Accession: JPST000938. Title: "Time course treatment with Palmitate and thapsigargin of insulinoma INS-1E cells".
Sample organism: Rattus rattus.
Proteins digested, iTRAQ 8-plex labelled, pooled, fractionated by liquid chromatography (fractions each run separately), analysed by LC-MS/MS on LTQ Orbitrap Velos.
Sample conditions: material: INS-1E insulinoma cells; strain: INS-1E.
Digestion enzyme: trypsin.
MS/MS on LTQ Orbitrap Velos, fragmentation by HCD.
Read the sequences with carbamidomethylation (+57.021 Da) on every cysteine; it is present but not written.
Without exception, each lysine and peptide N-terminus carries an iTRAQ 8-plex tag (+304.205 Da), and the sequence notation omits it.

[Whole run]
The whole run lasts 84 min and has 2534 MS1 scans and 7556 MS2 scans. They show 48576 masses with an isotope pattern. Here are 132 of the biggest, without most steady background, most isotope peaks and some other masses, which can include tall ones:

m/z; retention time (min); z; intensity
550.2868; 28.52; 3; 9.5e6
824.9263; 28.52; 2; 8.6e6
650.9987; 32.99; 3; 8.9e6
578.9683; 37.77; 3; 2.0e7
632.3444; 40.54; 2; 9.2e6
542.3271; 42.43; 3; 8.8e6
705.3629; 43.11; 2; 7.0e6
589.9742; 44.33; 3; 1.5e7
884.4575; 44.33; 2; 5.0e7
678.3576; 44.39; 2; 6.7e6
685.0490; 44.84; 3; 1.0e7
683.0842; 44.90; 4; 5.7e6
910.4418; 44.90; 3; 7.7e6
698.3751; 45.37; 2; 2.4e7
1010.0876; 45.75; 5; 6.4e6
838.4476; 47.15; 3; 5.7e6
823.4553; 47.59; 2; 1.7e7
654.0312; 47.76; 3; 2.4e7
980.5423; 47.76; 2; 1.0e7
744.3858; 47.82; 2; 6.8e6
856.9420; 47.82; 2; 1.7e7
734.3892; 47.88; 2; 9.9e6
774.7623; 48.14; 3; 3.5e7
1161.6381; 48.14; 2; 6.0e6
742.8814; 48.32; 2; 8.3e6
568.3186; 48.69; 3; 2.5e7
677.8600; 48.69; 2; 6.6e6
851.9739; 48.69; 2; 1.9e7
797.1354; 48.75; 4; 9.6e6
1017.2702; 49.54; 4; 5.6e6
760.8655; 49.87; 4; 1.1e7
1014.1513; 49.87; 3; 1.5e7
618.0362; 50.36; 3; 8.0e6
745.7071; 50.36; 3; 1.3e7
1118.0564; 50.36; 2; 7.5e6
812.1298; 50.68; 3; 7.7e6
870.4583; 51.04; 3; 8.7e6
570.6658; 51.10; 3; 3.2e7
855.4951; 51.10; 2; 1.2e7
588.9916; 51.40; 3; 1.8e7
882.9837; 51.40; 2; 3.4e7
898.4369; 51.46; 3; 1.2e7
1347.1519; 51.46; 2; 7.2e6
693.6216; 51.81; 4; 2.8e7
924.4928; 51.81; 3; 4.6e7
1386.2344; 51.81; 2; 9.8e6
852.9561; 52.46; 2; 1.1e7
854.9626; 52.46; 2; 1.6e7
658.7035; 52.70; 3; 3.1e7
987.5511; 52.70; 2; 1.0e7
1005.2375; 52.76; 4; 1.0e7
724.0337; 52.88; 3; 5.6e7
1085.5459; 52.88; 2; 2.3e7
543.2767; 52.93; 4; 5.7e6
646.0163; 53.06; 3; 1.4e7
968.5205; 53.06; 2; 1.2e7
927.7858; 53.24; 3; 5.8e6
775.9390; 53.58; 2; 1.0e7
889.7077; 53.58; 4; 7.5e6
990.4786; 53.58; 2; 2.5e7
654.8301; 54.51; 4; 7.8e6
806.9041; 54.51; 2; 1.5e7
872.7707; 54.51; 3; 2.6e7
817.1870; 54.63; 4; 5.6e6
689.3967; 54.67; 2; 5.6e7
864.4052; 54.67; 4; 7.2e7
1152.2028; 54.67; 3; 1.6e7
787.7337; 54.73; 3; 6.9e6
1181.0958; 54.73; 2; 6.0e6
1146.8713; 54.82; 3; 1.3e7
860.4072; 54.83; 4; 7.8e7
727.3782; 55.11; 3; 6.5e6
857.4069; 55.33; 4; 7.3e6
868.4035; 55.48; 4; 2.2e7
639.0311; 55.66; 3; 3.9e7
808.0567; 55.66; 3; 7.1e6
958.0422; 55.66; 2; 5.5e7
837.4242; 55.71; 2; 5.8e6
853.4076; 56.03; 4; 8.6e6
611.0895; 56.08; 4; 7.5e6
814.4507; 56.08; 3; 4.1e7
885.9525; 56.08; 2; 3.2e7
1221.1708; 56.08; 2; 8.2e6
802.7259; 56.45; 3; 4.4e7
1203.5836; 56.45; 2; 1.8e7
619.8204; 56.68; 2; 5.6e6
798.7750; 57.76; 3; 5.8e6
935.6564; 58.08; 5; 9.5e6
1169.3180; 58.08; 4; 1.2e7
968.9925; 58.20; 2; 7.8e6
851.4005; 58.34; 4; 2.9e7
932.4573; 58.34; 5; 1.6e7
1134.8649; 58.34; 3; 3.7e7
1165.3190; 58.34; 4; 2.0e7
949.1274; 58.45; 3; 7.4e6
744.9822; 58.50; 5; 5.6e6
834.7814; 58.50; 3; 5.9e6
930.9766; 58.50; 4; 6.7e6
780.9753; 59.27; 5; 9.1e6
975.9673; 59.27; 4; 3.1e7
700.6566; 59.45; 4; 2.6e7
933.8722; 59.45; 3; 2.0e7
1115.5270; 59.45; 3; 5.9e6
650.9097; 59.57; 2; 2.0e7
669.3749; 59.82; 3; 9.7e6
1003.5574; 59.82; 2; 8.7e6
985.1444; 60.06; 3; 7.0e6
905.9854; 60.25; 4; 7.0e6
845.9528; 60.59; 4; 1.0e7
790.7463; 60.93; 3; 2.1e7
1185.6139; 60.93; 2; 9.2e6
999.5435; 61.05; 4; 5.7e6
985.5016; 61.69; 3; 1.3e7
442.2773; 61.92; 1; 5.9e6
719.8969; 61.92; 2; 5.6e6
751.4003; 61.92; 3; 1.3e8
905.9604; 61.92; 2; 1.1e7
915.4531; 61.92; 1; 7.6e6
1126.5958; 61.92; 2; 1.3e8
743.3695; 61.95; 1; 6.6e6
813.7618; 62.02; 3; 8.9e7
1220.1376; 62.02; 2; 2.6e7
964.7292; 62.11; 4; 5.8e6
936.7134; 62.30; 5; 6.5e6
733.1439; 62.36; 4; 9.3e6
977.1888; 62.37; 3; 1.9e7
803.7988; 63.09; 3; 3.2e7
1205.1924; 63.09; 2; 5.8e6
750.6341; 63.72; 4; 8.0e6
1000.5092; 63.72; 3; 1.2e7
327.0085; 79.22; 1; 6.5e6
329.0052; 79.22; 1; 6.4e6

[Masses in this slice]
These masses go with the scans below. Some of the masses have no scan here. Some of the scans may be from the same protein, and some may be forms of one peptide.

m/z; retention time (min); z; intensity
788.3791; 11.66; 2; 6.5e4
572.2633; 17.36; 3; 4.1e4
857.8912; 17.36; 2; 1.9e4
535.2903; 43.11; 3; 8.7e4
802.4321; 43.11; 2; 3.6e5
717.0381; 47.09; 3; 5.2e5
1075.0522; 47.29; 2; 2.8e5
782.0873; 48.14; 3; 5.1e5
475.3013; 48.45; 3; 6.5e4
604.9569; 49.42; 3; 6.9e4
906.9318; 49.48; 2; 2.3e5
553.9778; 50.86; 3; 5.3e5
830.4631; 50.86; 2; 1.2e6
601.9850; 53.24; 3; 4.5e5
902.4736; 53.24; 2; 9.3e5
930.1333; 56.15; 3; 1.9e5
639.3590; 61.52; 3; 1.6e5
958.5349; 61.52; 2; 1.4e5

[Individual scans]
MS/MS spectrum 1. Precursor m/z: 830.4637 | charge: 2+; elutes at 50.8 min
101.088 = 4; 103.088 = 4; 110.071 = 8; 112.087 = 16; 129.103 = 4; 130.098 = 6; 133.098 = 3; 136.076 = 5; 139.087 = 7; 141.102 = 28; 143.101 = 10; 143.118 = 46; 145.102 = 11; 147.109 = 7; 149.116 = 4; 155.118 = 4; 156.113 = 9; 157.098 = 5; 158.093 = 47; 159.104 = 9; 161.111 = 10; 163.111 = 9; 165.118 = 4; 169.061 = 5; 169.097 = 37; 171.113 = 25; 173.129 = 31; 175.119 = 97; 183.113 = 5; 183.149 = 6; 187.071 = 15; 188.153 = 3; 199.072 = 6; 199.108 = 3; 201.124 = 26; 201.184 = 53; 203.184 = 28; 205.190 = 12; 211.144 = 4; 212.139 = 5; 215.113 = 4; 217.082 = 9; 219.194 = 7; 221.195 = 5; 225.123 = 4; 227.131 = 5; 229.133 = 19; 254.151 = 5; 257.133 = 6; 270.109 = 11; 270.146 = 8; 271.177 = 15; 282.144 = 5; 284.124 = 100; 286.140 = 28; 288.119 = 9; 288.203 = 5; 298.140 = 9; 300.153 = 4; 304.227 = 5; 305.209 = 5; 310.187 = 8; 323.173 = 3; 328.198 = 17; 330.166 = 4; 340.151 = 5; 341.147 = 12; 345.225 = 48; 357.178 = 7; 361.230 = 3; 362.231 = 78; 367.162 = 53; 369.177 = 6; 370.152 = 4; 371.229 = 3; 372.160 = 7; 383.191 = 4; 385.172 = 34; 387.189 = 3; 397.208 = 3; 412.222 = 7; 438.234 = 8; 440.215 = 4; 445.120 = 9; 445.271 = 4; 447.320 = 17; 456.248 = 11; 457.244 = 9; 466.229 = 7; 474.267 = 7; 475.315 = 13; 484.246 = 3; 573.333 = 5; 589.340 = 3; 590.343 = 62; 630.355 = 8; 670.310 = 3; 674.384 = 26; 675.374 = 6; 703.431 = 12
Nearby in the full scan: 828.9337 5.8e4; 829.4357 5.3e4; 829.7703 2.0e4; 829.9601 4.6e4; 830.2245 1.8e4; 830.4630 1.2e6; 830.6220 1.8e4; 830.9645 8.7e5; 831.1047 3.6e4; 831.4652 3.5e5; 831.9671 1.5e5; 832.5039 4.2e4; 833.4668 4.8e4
ID: GIDLPADTVEGLR (very high, 99%)
Protein: Adenosine deaminase (Ada, Q920P6, Rattus norvegicus)
Annotated peaks:
y1 175.119
y2 288.203
y3 345.225
y4 474.267
y5 573.333
y6 674.384
b1 362.231
b2 475.315
b3 590.343
b4 703.431
y1-NH3 158.093
y2-NH3 271.177
y3-NH3 328.198
y4-NH3 457.244
a2 447.320
ADT-H2O internal 270.109
EGL-H2O internal 282.144
PAD internal 284.124
VEG internal 286.140
ADT internal 288.119
EGL internal 300.153
TVE internal 330.166
PADT internal 385.172
ADTV internal 387.189
DLPA internal 397.208
PADTV internal 484.246
Imm-R-NH3 112.087
whole tag 305.209

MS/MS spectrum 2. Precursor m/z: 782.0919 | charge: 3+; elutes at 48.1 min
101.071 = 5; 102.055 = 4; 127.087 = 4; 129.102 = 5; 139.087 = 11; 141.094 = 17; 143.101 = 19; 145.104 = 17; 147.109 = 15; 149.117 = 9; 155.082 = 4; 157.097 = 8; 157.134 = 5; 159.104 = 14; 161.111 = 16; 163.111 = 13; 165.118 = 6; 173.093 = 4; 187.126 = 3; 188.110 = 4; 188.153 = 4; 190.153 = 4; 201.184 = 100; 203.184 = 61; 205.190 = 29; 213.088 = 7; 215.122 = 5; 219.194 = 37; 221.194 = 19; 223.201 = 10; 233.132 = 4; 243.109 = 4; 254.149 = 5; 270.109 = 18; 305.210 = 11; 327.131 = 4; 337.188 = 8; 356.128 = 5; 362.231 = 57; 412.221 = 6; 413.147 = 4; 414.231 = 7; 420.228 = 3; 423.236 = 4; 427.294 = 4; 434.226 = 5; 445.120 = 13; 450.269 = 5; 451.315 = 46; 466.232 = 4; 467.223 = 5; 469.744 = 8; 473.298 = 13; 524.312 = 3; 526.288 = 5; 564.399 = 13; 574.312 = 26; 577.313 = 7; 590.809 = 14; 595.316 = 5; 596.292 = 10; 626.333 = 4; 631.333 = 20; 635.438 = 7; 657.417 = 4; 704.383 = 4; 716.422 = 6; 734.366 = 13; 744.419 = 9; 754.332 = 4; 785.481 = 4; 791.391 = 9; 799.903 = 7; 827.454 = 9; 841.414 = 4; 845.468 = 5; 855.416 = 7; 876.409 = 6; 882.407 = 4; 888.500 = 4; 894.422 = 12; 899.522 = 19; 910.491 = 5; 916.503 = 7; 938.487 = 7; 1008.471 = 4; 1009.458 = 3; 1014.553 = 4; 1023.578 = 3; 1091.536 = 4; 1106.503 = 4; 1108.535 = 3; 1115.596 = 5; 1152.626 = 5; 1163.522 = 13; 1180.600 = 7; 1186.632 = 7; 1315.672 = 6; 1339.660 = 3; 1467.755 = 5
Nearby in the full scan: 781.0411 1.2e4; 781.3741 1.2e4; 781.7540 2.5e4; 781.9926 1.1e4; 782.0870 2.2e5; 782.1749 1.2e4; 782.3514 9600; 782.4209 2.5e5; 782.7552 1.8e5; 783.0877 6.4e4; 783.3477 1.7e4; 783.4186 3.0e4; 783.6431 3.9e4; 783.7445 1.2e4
ID: unknown

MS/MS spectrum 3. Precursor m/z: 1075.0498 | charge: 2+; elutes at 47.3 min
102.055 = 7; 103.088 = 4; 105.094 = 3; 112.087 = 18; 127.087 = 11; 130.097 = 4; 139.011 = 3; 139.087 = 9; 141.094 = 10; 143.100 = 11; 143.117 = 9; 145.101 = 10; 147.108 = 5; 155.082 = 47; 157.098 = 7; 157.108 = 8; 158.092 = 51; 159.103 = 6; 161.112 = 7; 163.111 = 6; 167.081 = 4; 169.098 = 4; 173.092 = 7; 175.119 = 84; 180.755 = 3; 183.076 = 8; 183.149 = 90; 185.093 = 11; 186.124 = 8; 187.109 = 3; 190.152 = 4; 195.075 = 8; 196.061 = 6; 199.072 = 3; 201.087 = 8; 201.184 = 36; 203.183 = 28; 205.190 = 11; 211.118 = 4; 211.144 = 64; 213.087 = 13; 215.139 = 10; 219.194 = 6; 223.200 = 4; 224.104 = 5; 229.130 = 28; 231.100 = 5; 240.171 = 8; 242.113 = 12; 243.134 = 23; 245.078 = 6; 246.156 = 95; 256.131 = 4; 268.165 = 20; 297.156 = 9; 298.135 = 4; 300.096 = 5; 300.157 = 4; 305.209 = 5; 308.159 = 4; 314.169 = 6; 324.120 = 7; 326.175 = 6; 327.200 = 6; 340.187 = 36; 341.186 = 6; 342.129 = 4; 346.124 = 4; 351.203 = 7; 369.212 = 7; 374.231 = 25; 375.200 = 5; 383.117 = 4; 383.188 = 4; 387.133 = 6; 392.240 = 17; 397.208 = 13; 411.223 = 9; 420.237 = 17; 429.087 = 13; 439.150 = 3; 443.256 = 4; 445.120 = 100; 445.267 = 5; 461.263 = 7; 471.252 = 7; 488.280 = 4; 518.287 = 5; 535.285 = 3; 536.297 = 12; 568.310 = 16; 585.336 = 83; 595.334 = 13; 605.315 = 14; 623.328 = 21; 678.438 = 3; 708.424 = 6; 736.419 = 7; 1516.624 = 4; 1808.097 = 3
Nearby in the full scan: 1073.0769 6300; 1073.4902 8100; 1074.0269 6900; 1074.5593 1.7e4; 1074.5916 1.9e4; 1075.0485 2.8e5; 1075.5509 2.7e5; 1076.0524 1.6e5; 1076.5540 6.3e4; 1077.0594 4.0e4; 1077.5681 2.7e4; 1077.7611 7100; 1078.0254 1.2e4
ID: SSGSLSPGLETEDPLEAR (very high, 99%)
Protein: Tankyrase 1 binding protein 1 (Tnks1bp1, D3ZF26, Rattus norvegicus)
Annotated peaks:
y1 175.119
y2 246.156
y3 375.200
y4 488.280
y5 585.336
b1 392.240
b3 536.297
b4 623.328
b5 736.419
y1-H2O 157.108
y1-NH3 158.092
y2-NH3 229.130
y4-NH3 471.252
y5-NH3 568.310
b2-H2O 461.263
b3-H2O 518.287
b4-H2O 605.315
a4 595.334
a5 708.424
SPG-H2O internal 224.104
SPG internal 242.113
PGL internal 268.165
GLE internal 300.157
LEA internal 314.169
EDP-H2O internal 324.120
DPL internal 326.175
PLE internal 340.187
EDP internal 342.129
TED internal 346.124
PGLE internal 397.208
PLEA internal 411.223
Imm-E 102.055
Imm-R-NH3 112.087
whole tag 305.209
PLE internal+i 341.186

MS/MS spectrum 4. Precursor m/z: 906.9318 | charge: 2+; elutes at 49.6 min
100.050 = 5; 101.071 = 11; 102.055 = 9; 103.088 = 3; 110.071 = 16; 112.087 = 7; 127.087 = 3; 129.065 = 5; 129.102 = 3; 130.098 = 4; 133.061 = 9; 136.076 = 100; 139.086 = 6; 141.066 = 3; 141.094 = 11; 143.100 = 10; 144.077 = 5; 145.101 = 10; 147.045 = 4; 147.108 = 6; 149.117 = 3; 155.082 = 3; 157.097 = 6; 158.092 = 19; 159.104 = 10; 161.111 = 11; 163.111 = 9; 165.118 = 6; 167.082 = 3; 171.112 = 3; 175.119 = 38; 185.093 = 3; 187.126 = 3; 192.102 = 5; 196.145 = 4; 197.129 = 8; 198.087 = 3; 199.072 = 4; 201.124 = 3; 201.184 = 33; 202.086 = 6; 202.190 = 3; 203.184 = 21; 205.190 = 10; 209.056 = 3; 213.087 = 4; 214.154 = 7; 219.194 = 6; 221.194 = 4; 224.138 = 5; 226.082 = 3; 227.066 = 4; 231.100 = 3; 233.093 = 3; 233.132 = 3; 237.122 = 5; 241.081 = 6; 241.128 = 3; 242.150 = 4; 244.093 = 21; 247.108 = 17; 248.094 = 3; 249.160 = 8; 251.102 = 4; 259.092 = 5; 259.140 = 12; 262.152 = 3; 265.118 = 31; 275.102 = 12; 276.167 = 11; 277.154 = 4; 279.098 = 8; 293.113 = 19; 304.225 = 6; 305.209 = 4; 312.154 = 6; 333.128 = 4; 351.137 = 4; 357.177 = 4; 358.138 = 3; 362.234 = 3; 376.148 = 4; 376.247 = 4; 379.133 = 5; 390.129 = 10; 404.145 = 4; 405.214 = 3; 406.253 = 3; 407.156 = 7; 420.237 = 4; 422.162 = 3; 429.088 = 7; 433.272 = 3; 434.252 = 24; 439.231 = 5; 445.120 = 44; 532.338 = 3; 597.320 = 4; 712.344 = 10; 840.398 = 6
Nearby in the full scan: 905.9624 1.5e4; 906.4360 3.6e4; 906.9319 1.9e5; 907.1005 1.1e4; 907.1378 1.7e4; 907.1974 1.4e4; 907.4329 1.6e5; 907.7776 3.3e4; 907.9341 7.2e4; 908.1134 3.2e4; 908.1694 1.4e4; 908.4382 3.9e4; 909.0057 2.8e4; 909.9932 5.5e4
ID: EYDQLYEEYTR (very high, 99%)
Protein: Phosphatidylinositol 3-kinase regulatory subunit beta (Pik3r2, A6KA00, Rattus norvegicus)
Annotated peaks:
y1 175.119
y2 276.167
y3 439.231
b1 434.252
b2 597.320
b3 712.344
b4 840.398
y1-NH3 158.092
y2-NH3 259.140
DQL internal 357.177
YEE-H2O internal 404.145
QLY internal 405.214
YDQ internal 407.156
YEE internal 422.162
Imm-Q 101.071
Imm-E 102.055
Imm-R-NH3 112.087
Imm-Y 136.076
whole tag 305.209

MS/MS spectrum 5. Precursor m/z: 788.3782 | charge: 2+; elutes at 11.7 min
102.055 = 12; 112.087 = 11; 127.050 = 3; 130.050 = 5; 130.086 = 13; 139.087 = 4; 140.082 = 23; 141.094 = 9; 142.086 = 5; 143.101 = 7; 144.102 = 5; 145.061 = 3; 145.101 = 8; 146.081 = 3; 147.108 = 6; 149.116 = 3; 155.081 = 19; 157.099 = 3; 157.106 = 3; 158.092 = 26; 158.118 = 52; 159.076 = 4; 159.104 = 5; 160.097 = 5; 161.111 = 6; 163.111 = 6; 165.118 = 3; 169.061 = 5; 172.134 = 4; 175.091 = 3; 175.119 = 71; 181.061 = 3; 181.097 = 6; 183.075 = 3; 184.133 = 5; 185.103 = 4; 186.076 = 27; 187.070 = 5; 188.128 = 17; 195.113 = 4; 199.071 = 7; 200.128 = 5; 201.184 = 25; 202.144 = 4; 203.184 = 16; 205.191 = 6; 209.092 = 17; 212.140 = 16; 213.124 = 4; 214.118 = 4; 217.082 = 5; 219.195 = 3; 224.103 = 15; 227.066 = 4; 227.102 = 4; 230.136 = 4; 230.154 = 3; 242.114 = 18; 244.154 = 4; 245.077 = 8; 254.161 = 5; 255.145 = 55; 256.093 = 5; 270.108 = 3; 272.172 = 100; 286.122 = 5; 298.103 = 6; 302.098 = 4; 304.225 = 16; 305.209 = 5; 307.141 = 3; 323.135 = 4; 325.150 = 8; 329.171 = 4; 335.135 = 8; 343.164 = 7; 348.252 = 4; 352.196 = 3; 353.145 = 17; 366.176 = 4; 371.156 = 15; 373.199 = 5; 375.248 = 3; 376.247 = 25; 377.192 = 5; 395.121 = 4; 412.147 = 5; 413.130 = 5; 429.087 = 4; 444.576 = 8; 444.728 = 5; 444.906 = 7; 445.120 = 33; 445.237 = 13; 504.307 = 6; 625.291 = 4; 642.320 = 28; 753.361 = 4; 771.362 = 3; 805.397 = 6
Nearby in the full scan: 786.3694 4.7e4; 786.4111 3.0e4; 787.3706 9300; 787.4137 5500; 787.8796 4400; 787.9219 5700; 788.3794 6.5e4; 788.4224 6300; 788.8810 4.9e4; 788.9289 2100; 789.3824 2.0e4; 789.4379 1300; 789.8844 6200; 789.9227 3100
ID: AQGEDEPGSEPR (very high, 99%)
Protein: RCC1 domain containing 1 (Rccd1, A0ABK0LYV3, Rattus norvegicus)
Annotated peaks:
y1 175.119
y2 272.172
y6 642.320
y7 771.362
b1 376.247
b2 504.307
b5 805.397
y1-H2O 157.106
y1-NH3 158.092
y2-H2O 254.161
y2-NH3 255.145
y6-NH3 625.291
a1 348.252
PGS-H2O internal 224.103
PGS internal 242.114
GED internal 302.098
EPGS internal 371.156
Imm-E 102.055
Imm-R-NH3 112.087
whole tag 305.209

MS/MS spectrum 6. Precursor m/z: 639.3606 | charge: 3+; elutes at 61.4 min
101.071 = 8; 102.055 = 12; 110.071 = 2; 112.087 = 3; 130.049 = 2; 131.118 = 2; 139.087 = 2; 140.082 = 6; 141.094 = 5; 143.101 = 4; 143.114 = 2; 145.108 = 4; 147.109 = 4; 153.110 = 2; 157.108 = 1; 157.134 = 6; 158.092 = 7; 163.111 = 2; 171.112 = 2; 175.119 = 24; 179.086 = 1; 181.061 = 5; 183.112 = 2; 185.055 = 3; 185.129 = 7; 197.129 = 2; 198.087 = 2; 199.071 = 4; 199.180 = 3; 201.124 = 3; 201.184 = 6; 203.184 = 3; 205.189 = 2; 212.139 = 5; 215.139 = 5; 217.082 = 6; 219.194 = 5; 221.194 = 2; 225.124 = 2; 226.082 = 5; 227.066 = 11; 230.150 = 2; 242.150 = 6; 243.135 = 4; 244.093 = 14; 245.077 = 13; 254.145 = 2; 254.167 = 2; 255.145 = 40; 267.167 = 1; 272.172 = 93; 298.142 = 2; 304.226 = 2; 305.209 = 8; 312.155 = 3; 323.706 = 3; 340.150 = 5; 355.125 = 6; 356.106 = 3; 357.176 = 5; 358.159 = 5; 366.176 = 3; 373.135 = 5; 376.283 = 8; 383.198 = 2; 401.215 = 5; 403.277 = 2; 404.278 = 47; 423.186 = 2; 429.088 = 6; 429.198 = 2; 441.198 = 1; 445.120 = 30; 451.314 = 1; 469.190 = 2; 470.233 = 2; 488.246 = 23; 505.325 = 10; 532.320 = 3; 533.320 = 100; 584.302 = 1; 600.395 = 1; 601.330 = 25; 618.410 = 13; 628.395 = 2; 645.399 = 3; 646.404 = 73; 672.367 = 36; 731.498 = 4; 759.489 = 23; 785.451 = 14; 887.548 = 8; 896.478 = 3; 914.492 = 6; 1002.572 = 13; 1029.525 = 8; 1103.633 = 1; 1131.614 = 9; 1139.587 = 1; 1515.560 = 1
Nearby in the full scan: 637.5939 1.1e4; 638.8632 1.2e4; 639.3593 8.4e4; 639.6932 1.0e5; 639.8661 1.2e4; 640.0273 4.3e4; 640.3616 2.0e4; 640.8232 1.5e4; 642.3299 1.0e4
ID: VELLQDELALSEPR (very high, 99%)
Protein: Protein phosphatase 1 regulatory subunit 21 (Ppp1r21, F1LYZ8, Rattus norvegicus)
Annotated peaks:
y1 175.119
y2 272.172
y3 401.215
y4 488.246
y5 601.330
y6 672.367
y7 785.451
y8 914.492
y9 1029.525
b1 404.278
b2 533.320
b3 646.404
b4 759.489
b5 887.548
b6 1002.572
b7 1131.614
y1-H2O 157.108
y1-NH3 158.092
y2-NH3 255.145
y3-H2O 383.198
y4-H2O 470.233
y5-NH3 584.302
y8-H2O 896.478
b3-H2O 628.395
a1 376.283
a2 505.325
a3 618.410
a4 731.498
a7 1103.633
LA-CO internal 157.134
LS-H2O internal 183.112
LA internal 185.129
SE-H2O internal 199.071
LS internal 201.124
EL-CO internal 215.139
SE internal 217.082
EL-H2O internal 225.124
DE-H2O internal 227.066
LQ internal 242.150
EL internal 243.135
QD internal 244.093
DE internal 245.077
DEL-H2O internal 340.150
QDE-H2O internal 355.125
LQD internal 357.176
DEL internal 358.159
QDE internal 373.135
DELA internal 429.198
Imm-Q 101.071
Imm-E 102.055
Imm-R-NH3 112.087
whole tag 305.209

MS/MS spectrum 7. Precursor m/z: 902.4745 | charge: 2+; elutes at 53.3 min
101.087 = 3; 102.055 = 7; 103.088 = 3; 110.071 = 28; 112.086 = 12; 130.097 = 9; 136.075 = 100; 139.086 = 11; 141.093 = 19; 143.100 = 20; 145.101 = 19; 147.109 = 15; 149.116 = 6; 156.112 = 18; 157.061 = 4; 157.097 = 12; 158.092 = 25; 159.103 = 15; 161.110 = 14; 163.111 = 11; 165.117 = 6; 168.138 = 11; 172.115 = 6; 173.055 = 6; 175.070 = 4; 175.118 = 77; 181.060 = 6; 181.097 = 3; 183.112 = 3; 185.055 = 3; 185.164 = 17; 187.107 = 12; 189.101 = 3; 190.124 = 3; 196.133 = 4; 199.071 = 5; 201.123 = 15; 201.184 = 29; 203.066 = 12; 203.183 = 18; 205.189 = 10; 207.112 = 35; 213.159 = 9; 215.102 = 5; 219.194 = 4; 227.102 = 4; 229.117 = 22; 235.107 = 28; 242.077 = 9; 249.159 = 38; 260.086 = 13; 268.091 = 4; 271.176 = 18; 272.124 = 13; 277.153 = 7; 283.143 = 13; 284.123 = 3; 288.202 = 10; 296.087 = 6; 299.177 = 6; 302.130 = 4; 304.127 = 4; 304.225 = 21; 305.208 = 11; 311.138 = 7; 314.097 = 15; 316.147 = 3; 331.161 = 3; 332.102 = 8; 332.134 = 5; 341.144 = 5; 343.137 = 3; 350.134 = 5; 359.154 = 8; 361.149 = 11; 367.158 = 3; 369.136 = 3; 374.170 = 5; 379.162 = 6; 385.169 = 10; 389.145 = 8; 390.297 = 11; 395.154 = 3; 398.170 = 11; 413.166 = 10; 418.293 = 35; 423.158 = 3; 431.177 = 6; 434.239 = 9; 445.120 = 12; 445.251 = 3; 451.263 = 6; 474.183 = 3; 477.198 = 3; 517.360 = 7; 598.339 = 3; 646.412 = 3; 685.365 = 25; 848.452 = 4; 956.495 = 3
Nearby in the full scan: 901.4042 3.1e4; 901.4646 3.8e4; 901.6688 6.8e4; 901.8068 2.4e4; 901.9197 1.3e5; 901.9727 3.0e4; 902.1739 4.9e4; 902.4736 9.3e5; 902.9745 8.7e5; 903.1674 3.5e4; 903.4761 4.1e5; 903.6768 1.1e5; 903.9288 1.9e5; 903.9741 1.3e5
ID: IVESDVGDSFYIR (very high, 99%)
Protein: Tight junction protein ZO-1 (Tjp1, A0A0G2K2P5, Rattus norvegicus)
Annotated peaks:
y1 175.118
y2 288.202
y3 451.263
y4 598.339
y5 685.365
y8 956.495
b1 418.293
b2 517.360
b3 646.412
b5 848.452
y1-NH3 158.092
y2-NH3 271.176
y3-NH3 434.239
a1 390.297
GDS-H2O internal 242.077
GDS internal 260.086
DVG internal 272.124
SDV-H2O internal 284.123
SDV internal 302.130
ESD-H2O internal 314.097
VES internal 316.147
ESD internal 332.102
DSF internal 350.134
SDVG internal 359.154
SFY internal 398.170
VESD internal 431.177
Imm-E 102.055
Imm-R-NH3 112.086
Imm-Y 136.075
whole tag 305.208

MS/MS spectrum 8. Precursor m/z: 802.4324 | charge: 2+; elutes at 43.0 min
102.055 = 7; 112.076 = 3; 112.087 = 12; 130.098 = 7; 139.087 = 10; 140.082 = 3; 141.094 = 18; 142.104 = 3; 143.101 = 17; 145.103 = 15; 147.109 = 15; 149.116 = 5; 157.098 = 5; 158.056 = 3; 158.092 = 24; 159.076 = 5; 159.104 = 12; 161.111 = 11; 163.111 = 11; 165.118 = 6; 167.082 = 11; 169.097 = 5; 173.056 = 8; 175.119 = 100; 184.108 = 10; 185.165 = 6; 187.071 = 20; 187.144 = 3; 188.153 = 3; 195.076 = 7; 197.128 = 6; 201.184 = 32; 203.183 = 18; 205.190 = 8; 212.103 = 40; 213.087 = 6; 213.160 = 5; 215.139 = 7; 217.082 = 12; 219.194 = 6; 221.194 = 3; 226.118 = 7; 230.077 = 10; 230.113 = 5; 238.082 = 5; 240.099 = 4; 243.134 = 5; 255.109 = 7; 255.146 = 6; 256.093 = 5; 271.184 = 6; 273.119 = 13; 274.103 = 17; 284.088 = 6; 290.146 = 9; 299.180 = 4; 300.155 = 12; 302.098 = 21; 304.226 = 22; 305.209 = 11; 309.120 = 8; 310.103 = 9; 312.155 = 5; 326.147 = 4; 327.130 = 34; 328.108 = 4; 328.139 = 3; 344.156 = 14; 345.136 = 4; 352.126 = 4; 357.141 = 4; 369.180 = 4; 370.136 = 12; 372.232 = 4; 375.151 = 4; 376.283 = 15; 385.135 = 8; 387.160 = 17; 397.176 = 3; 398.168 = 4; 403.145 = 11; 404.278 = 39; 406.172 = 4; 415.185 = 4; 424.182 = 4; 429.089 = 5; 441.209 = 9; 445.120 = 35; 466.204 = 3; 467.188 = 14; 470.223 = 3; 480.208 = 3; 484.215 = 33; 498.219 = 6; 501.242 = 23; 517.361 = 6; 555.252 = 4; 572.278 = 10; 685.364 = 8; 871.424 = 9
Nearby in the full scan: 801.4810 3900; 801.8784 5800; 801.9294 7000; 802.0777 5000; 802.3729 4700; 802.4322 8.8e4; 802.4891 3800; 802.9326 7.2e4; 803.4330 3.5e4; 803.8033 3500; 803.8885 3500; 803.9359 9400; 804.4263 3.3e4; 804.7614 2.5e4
ID: VLTDGELAPNDR (very high, 99%)
Protein: RNA uridylyltransferase (Tut4, A0A8I6GFX3, Rattus norvegicus)
Annotated peaks:
y1 175.119
y2 290.146
y4 501.242
y5 572.278
y6 685.364
y8 871.424
b1 404.278
b2 517.361
y1-NH3 158.092
y2-NH3 273.119
y3-NH3 387.160
y4-NH3 484.215
y5-NH3 555.252
a1 376.283
TDG-H2O internal 256.093
TDG internal 274.103
DGE-H2O internal 284.088
GEL internal 300.155
DGE internal 302.098
PND internal 327.130
APND internal 398.168
TDGE internal 403.145
DGEL internal 415.185
Imm-E 102.055
Imm-R-NH3 112.087
whole tag 305.209
PND internal+i 328.139

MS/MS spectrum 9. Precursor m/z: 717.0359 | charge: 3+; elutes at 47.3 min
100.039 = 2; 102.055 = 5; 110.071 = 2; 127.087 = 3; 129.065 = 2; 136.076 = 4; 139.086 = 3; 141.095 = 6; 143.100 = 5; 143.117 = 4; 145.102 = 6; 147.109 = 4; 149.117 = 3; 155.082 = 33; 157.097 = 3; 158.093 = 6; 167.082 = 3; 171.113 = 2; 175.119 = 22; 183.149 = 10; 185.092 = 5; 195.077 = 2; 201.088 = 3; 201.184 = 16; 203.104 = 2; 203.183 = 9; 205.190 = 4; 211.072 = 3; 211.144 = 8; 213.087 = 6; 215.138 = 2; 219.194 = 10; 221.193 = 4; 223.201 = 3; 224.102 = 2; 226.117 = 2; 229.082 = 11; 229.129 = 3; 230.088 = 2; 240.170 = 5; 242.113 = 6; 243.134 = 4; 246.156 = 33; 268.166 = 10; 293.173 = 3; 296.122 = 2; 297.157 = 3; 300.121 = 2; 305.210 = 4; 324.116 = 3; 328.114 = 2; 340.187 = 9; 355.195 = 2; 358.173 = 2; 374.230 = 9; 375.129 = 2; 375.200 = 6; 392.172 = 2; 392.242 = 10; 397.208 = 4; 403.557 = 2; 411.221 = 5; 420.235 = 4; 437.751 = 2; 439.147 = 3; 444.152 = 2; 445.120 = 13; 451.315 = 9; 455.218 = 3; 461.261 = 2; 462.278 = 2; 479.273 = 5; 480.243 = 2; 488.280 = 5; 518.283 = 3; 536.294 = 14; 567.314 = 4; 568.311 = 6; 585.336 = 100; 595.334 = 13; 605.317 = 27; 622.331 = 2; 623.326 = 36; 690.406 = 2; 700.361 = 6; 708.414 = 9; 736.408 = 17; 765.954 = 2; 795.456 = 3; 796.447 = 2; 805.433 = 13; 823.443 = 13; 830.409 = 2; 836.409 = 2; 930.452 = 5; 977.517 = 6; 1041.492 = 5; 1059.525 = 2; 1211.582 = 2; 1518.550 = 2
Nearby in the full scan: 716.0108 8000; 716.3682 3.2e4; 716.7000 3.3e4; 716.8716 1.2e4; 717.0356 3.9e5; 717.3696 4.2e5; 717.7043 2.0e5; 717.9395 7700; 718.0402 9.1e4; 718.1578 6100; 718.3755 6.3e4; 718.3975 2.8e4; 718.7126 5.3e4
The same neutral mass as scan 3, at another charge and at about the same time. Recurring here: scan 3's b3, b4, b5, y1, y2, y3, y4 and y5.
ID: SSGSLSPGLETEDPLEAR (very high, 99%)
Protein: Tankyrase 1 binding protein 1 (Tnks1bp1, D3ZF26, Rattus norvegicus)
Annotated peaks:
y1 175.119
y2 246.156
y3 375.200
y4 488.280
y5 585.336
y5(2+) 293.173
y6 700.361
y8 930.452
b1 392.242
b2 479.273
b3 536.294
b4 623.326
b5 736.408
b6 823.443
b8 977.517
y1-NH3 158.093
y2-NH3 229.129
y3-NH3 358.173
y5-H2O 567.314
y5-NH3 568.311
y9-H2O 1041.492
y11-H2O 1211.582
b2-H2O 461.261
b3-H2O 518.283
b4-H2O 605.317
b6-H2O 805.433
a4 595.334
a5 708.414
a6 795.456
PG-CO internal 127.087
GL-CO internal 143.117
PG internal 155.082
SP-CO internal 157.097
SP-H2O internal 167.082
GL internal 171.113
PL-CO internal 183.149
SP internal 185.092
EA internal 201.088
PL internal 211.144
DP internal 213.087
LE-CO internal 215.138
SPG-H2O internal 224.102
SPG internal 242.113
LE internal 243.134
PGL internal 268.166
PLE internal 340.187
LSPG internal 355.195
PGLE internal 397.208
PLEA internal 411.221
EDPL internal 455.218
Imm-E 102.055
whole tag 305.210
a6+i 796.447

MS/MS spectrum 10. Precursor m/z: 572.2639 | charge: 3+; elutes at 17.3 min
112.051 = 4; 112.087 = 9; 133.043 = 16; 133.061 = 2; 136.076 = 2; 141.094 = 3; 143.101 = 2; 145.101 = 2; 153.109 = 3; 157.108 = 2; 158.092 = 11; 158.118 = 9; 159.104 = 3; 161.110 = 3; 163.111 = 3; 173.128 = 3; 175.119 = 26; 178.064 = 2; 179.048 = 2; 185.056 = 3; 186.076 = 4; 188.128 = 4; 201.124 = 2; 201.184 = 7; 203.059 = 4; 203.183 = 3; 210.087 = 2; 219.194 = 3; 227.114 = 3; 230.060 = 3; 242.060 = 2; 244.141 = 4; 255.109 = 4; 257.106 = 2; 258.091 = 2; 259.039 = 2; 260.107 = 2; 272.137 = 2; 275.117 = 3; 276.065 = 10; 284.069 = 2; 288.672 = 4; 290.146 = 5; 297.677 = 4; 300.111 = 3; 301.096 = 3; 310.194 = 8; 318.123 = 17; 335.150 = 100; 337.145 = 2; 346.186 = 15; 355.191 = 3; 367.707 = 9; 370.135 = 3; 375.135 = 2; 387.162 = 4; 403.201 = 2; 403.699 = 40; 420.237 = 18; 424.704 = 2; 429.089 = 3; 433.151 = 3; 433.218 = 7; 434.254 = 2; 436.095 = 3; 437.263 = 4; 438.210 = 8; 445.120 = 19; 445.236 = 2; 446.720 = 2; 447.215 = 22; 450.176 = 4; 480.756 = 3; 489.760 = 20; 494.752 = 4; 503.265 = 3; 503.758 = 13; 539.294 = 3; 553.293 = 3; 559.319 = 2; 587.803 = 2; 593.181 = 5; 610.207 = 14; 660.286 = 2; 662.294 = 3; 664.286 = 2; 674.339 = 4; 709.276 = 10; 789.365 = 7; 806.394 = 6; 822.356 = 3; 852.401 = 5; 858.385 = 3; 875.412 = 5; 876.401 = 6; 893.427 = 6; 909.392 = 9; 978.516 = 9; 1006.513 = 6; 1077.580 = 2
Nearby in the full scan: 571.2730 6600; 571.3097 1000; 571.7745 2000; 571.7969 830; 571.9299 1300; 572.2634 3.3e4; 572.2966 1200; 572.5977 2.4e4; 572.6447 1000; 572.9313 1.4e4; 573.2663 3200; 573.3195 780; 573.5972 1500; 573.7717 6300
ID: DRDDSLVCDCR (very high, 99%)
Protein: Netrin-1 (Ntn1, Q924Z9, Rattus norvegicus)
Annotated peaks:
y1 175.119
y2 335.150
y3 450.176
y4 610.207
y5 709.276
y6 822.356
y7 909.392
b1 420.237
b2(2+) 288.672
b3(2+) 346.186
b4 806.394
b4(2+) 403.699
b5 893.427
b5(2+) 447.215
b6 1006.513
b6(2+) 503.758
b7(2+) 553.293
y1-H2O 157.108
y1-NH3 158.092
y2-NH3 318.123
y3-NH3 433.151
y4-NH3 593.181
b2-NH3 559.319
b3-NH3 674.339
b4-NH3 789.365
b5-H2O 875.412
b5-NH3 876.401
b5-H2O(2+) 438.210
b6-H2O(2+) 494.752
a6 978.516
SL-CO internal 173.128
SL internal 201.124
RD-CO internal 244.141
VC internal 260.107
RD internal 272.137
CD internal 276.065
VCD internal 375.135
RDD internal 387.162
CDC internal 436.095
Imm-R-NH3 112.087
Imm-C(cam) 133.043

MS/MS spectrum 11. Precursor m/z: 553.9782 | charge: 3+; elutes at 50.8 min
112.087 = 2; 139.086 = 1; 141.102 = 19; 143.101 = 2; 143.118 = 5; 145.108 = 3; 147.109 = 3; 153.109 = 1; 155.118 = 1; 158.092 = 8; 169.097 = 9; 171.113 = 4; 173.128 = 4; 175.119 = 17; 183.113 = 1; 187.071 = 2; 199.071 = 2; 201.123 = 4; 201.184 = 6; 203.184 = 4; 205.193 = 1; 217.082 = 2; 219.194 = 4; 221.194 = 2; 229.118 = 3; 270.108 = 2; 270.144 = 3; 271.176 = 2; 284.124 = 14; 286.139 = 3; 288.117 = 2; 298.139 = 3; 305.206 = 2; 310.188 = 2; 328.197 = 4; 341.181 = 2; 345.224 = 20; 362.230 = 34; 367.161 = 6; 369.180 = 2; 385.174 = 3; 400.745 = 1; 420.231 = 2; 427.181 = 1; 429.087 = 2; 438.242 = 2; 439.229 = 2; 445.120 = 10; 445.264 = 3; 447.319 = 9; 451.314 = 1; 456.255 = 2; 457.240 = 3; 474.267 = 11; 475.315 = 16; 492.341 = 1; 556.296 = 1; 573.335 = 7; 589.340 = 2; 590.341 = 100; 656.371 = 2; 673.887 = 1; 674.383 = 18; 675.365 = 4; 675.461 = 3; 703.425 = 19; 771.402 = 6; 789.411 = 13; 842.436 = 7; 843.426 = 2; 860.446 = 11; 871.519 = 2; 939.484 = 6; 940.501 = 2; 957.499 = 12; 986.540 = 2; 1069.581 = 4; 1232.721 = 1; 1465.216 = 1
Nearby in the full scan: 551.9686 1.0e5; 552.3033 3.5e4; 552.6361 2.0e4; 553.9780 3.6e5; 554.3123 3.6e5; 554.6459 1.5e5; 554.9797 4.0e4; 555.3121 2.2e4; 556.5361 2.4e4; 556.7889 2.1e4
Same neutral mass as scan 1, at another charge and at about the same time. The peaks in common include that scan's b2, b3, b4, y1, y3, y4, y5 and y6.
ID: GIDLPADTVEGLR (very high, 99%)
Protein: Adenosine deaminase (Ada, Q920P6, Rattus norvegicus)
Annotated peaks:
y1 175.119
y3 345.224
y4 474.267
y5 573.335
y6 674.383
y7 789.411
y8 860.446
y9 957.499
b1 362.230
b2 475.315
b3 590.341
b4 703.425
b6 871.519
b7 986.540
y1-NH3 158.092
y2-NH3 271.176
y3-NH3 328.197
y4-H2O 456.255
y4-NH3 457.240
y6-H2O 656.371
y7-H2O 771.402
y8-H2O 842.436
y8-NH3 843.426
y9-H2O 939.484
b8-H2O 1069.581
a2 447.319
PA-CO internal 141.102
GL-CO internal 143.118
PA internal 169.097
GL internal 171.113
TV-CO internal 173.128
TV-H2O internal 183.113
AD internal 187.071
DT-H2O internal 199.071
TV internal 201.123
DT internal 217.082
ID internal 229.118
ADT-H2O internal 270.108
PAD internal 284.124
VEG internal 286.139
ADT internal 288.117
PADT internal 385.174
Imm-R-NH3 112.087
y9-H2O+i 940.501

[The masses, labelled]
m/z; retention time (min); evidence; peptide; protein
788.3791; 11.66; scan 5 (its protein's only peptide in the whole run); AQGEDEPGSEPR; Rccd1 (rests on one peptide)
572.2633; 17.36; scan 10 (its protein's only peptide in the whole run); DRDDSLVCDCR; Ntn1 (rests on one peptide)
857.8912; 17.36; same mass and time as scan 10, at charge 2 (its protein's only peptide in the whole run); DRDDSLVCDCR; Ntn1 (rests on one peptide)
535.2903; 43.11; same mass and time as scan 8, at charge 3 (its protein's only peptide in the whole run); VLTDGELAPNDR; Tut4 (rests on one peptide)
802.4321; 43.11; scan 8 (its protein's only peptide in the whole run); VLTDGELAPNDR; Tut4 (rests on one peptide)
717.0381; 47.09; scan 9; SSGSLSPGLETEDPLEAR; Tnks1bp1
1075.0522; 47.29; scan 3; SSGSLSPGLETEDPLEAR; Tnks1bp1
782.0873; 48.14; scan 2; unknown; -
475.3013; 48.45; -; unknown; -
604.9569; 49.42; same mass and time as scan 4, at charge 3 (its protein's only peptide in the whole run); EYDQLYEEYTR; Pik3r2 (rests on one peptide)
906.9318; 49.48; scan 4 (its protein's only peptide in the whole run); EYDQLYEEYTR; Pik3r2 (rests on one peptide)
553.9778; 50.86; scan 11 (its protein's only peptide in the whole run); GIDLPADTVEGLR; Ada (rests on one peptide)
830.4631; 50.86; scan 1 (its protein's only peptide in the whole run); GIDLPADTVEGLR; Ada (rests on one peptide)
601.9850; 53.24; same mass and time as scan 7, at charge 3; IVESDVGDSFYIR; Tjp1
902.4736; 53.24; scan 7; IVESDVGDSFYIR; Tjp1
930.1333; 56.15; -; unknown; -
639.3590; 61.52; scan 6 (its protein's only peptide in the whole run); VELLQDELALSEPR; Ppp1r21 (rests on one peptide)
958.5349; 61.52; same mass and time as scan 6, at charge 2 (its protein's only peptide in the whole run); VELLQDELALSEPR; Ppp1r21 (rests on one peptide)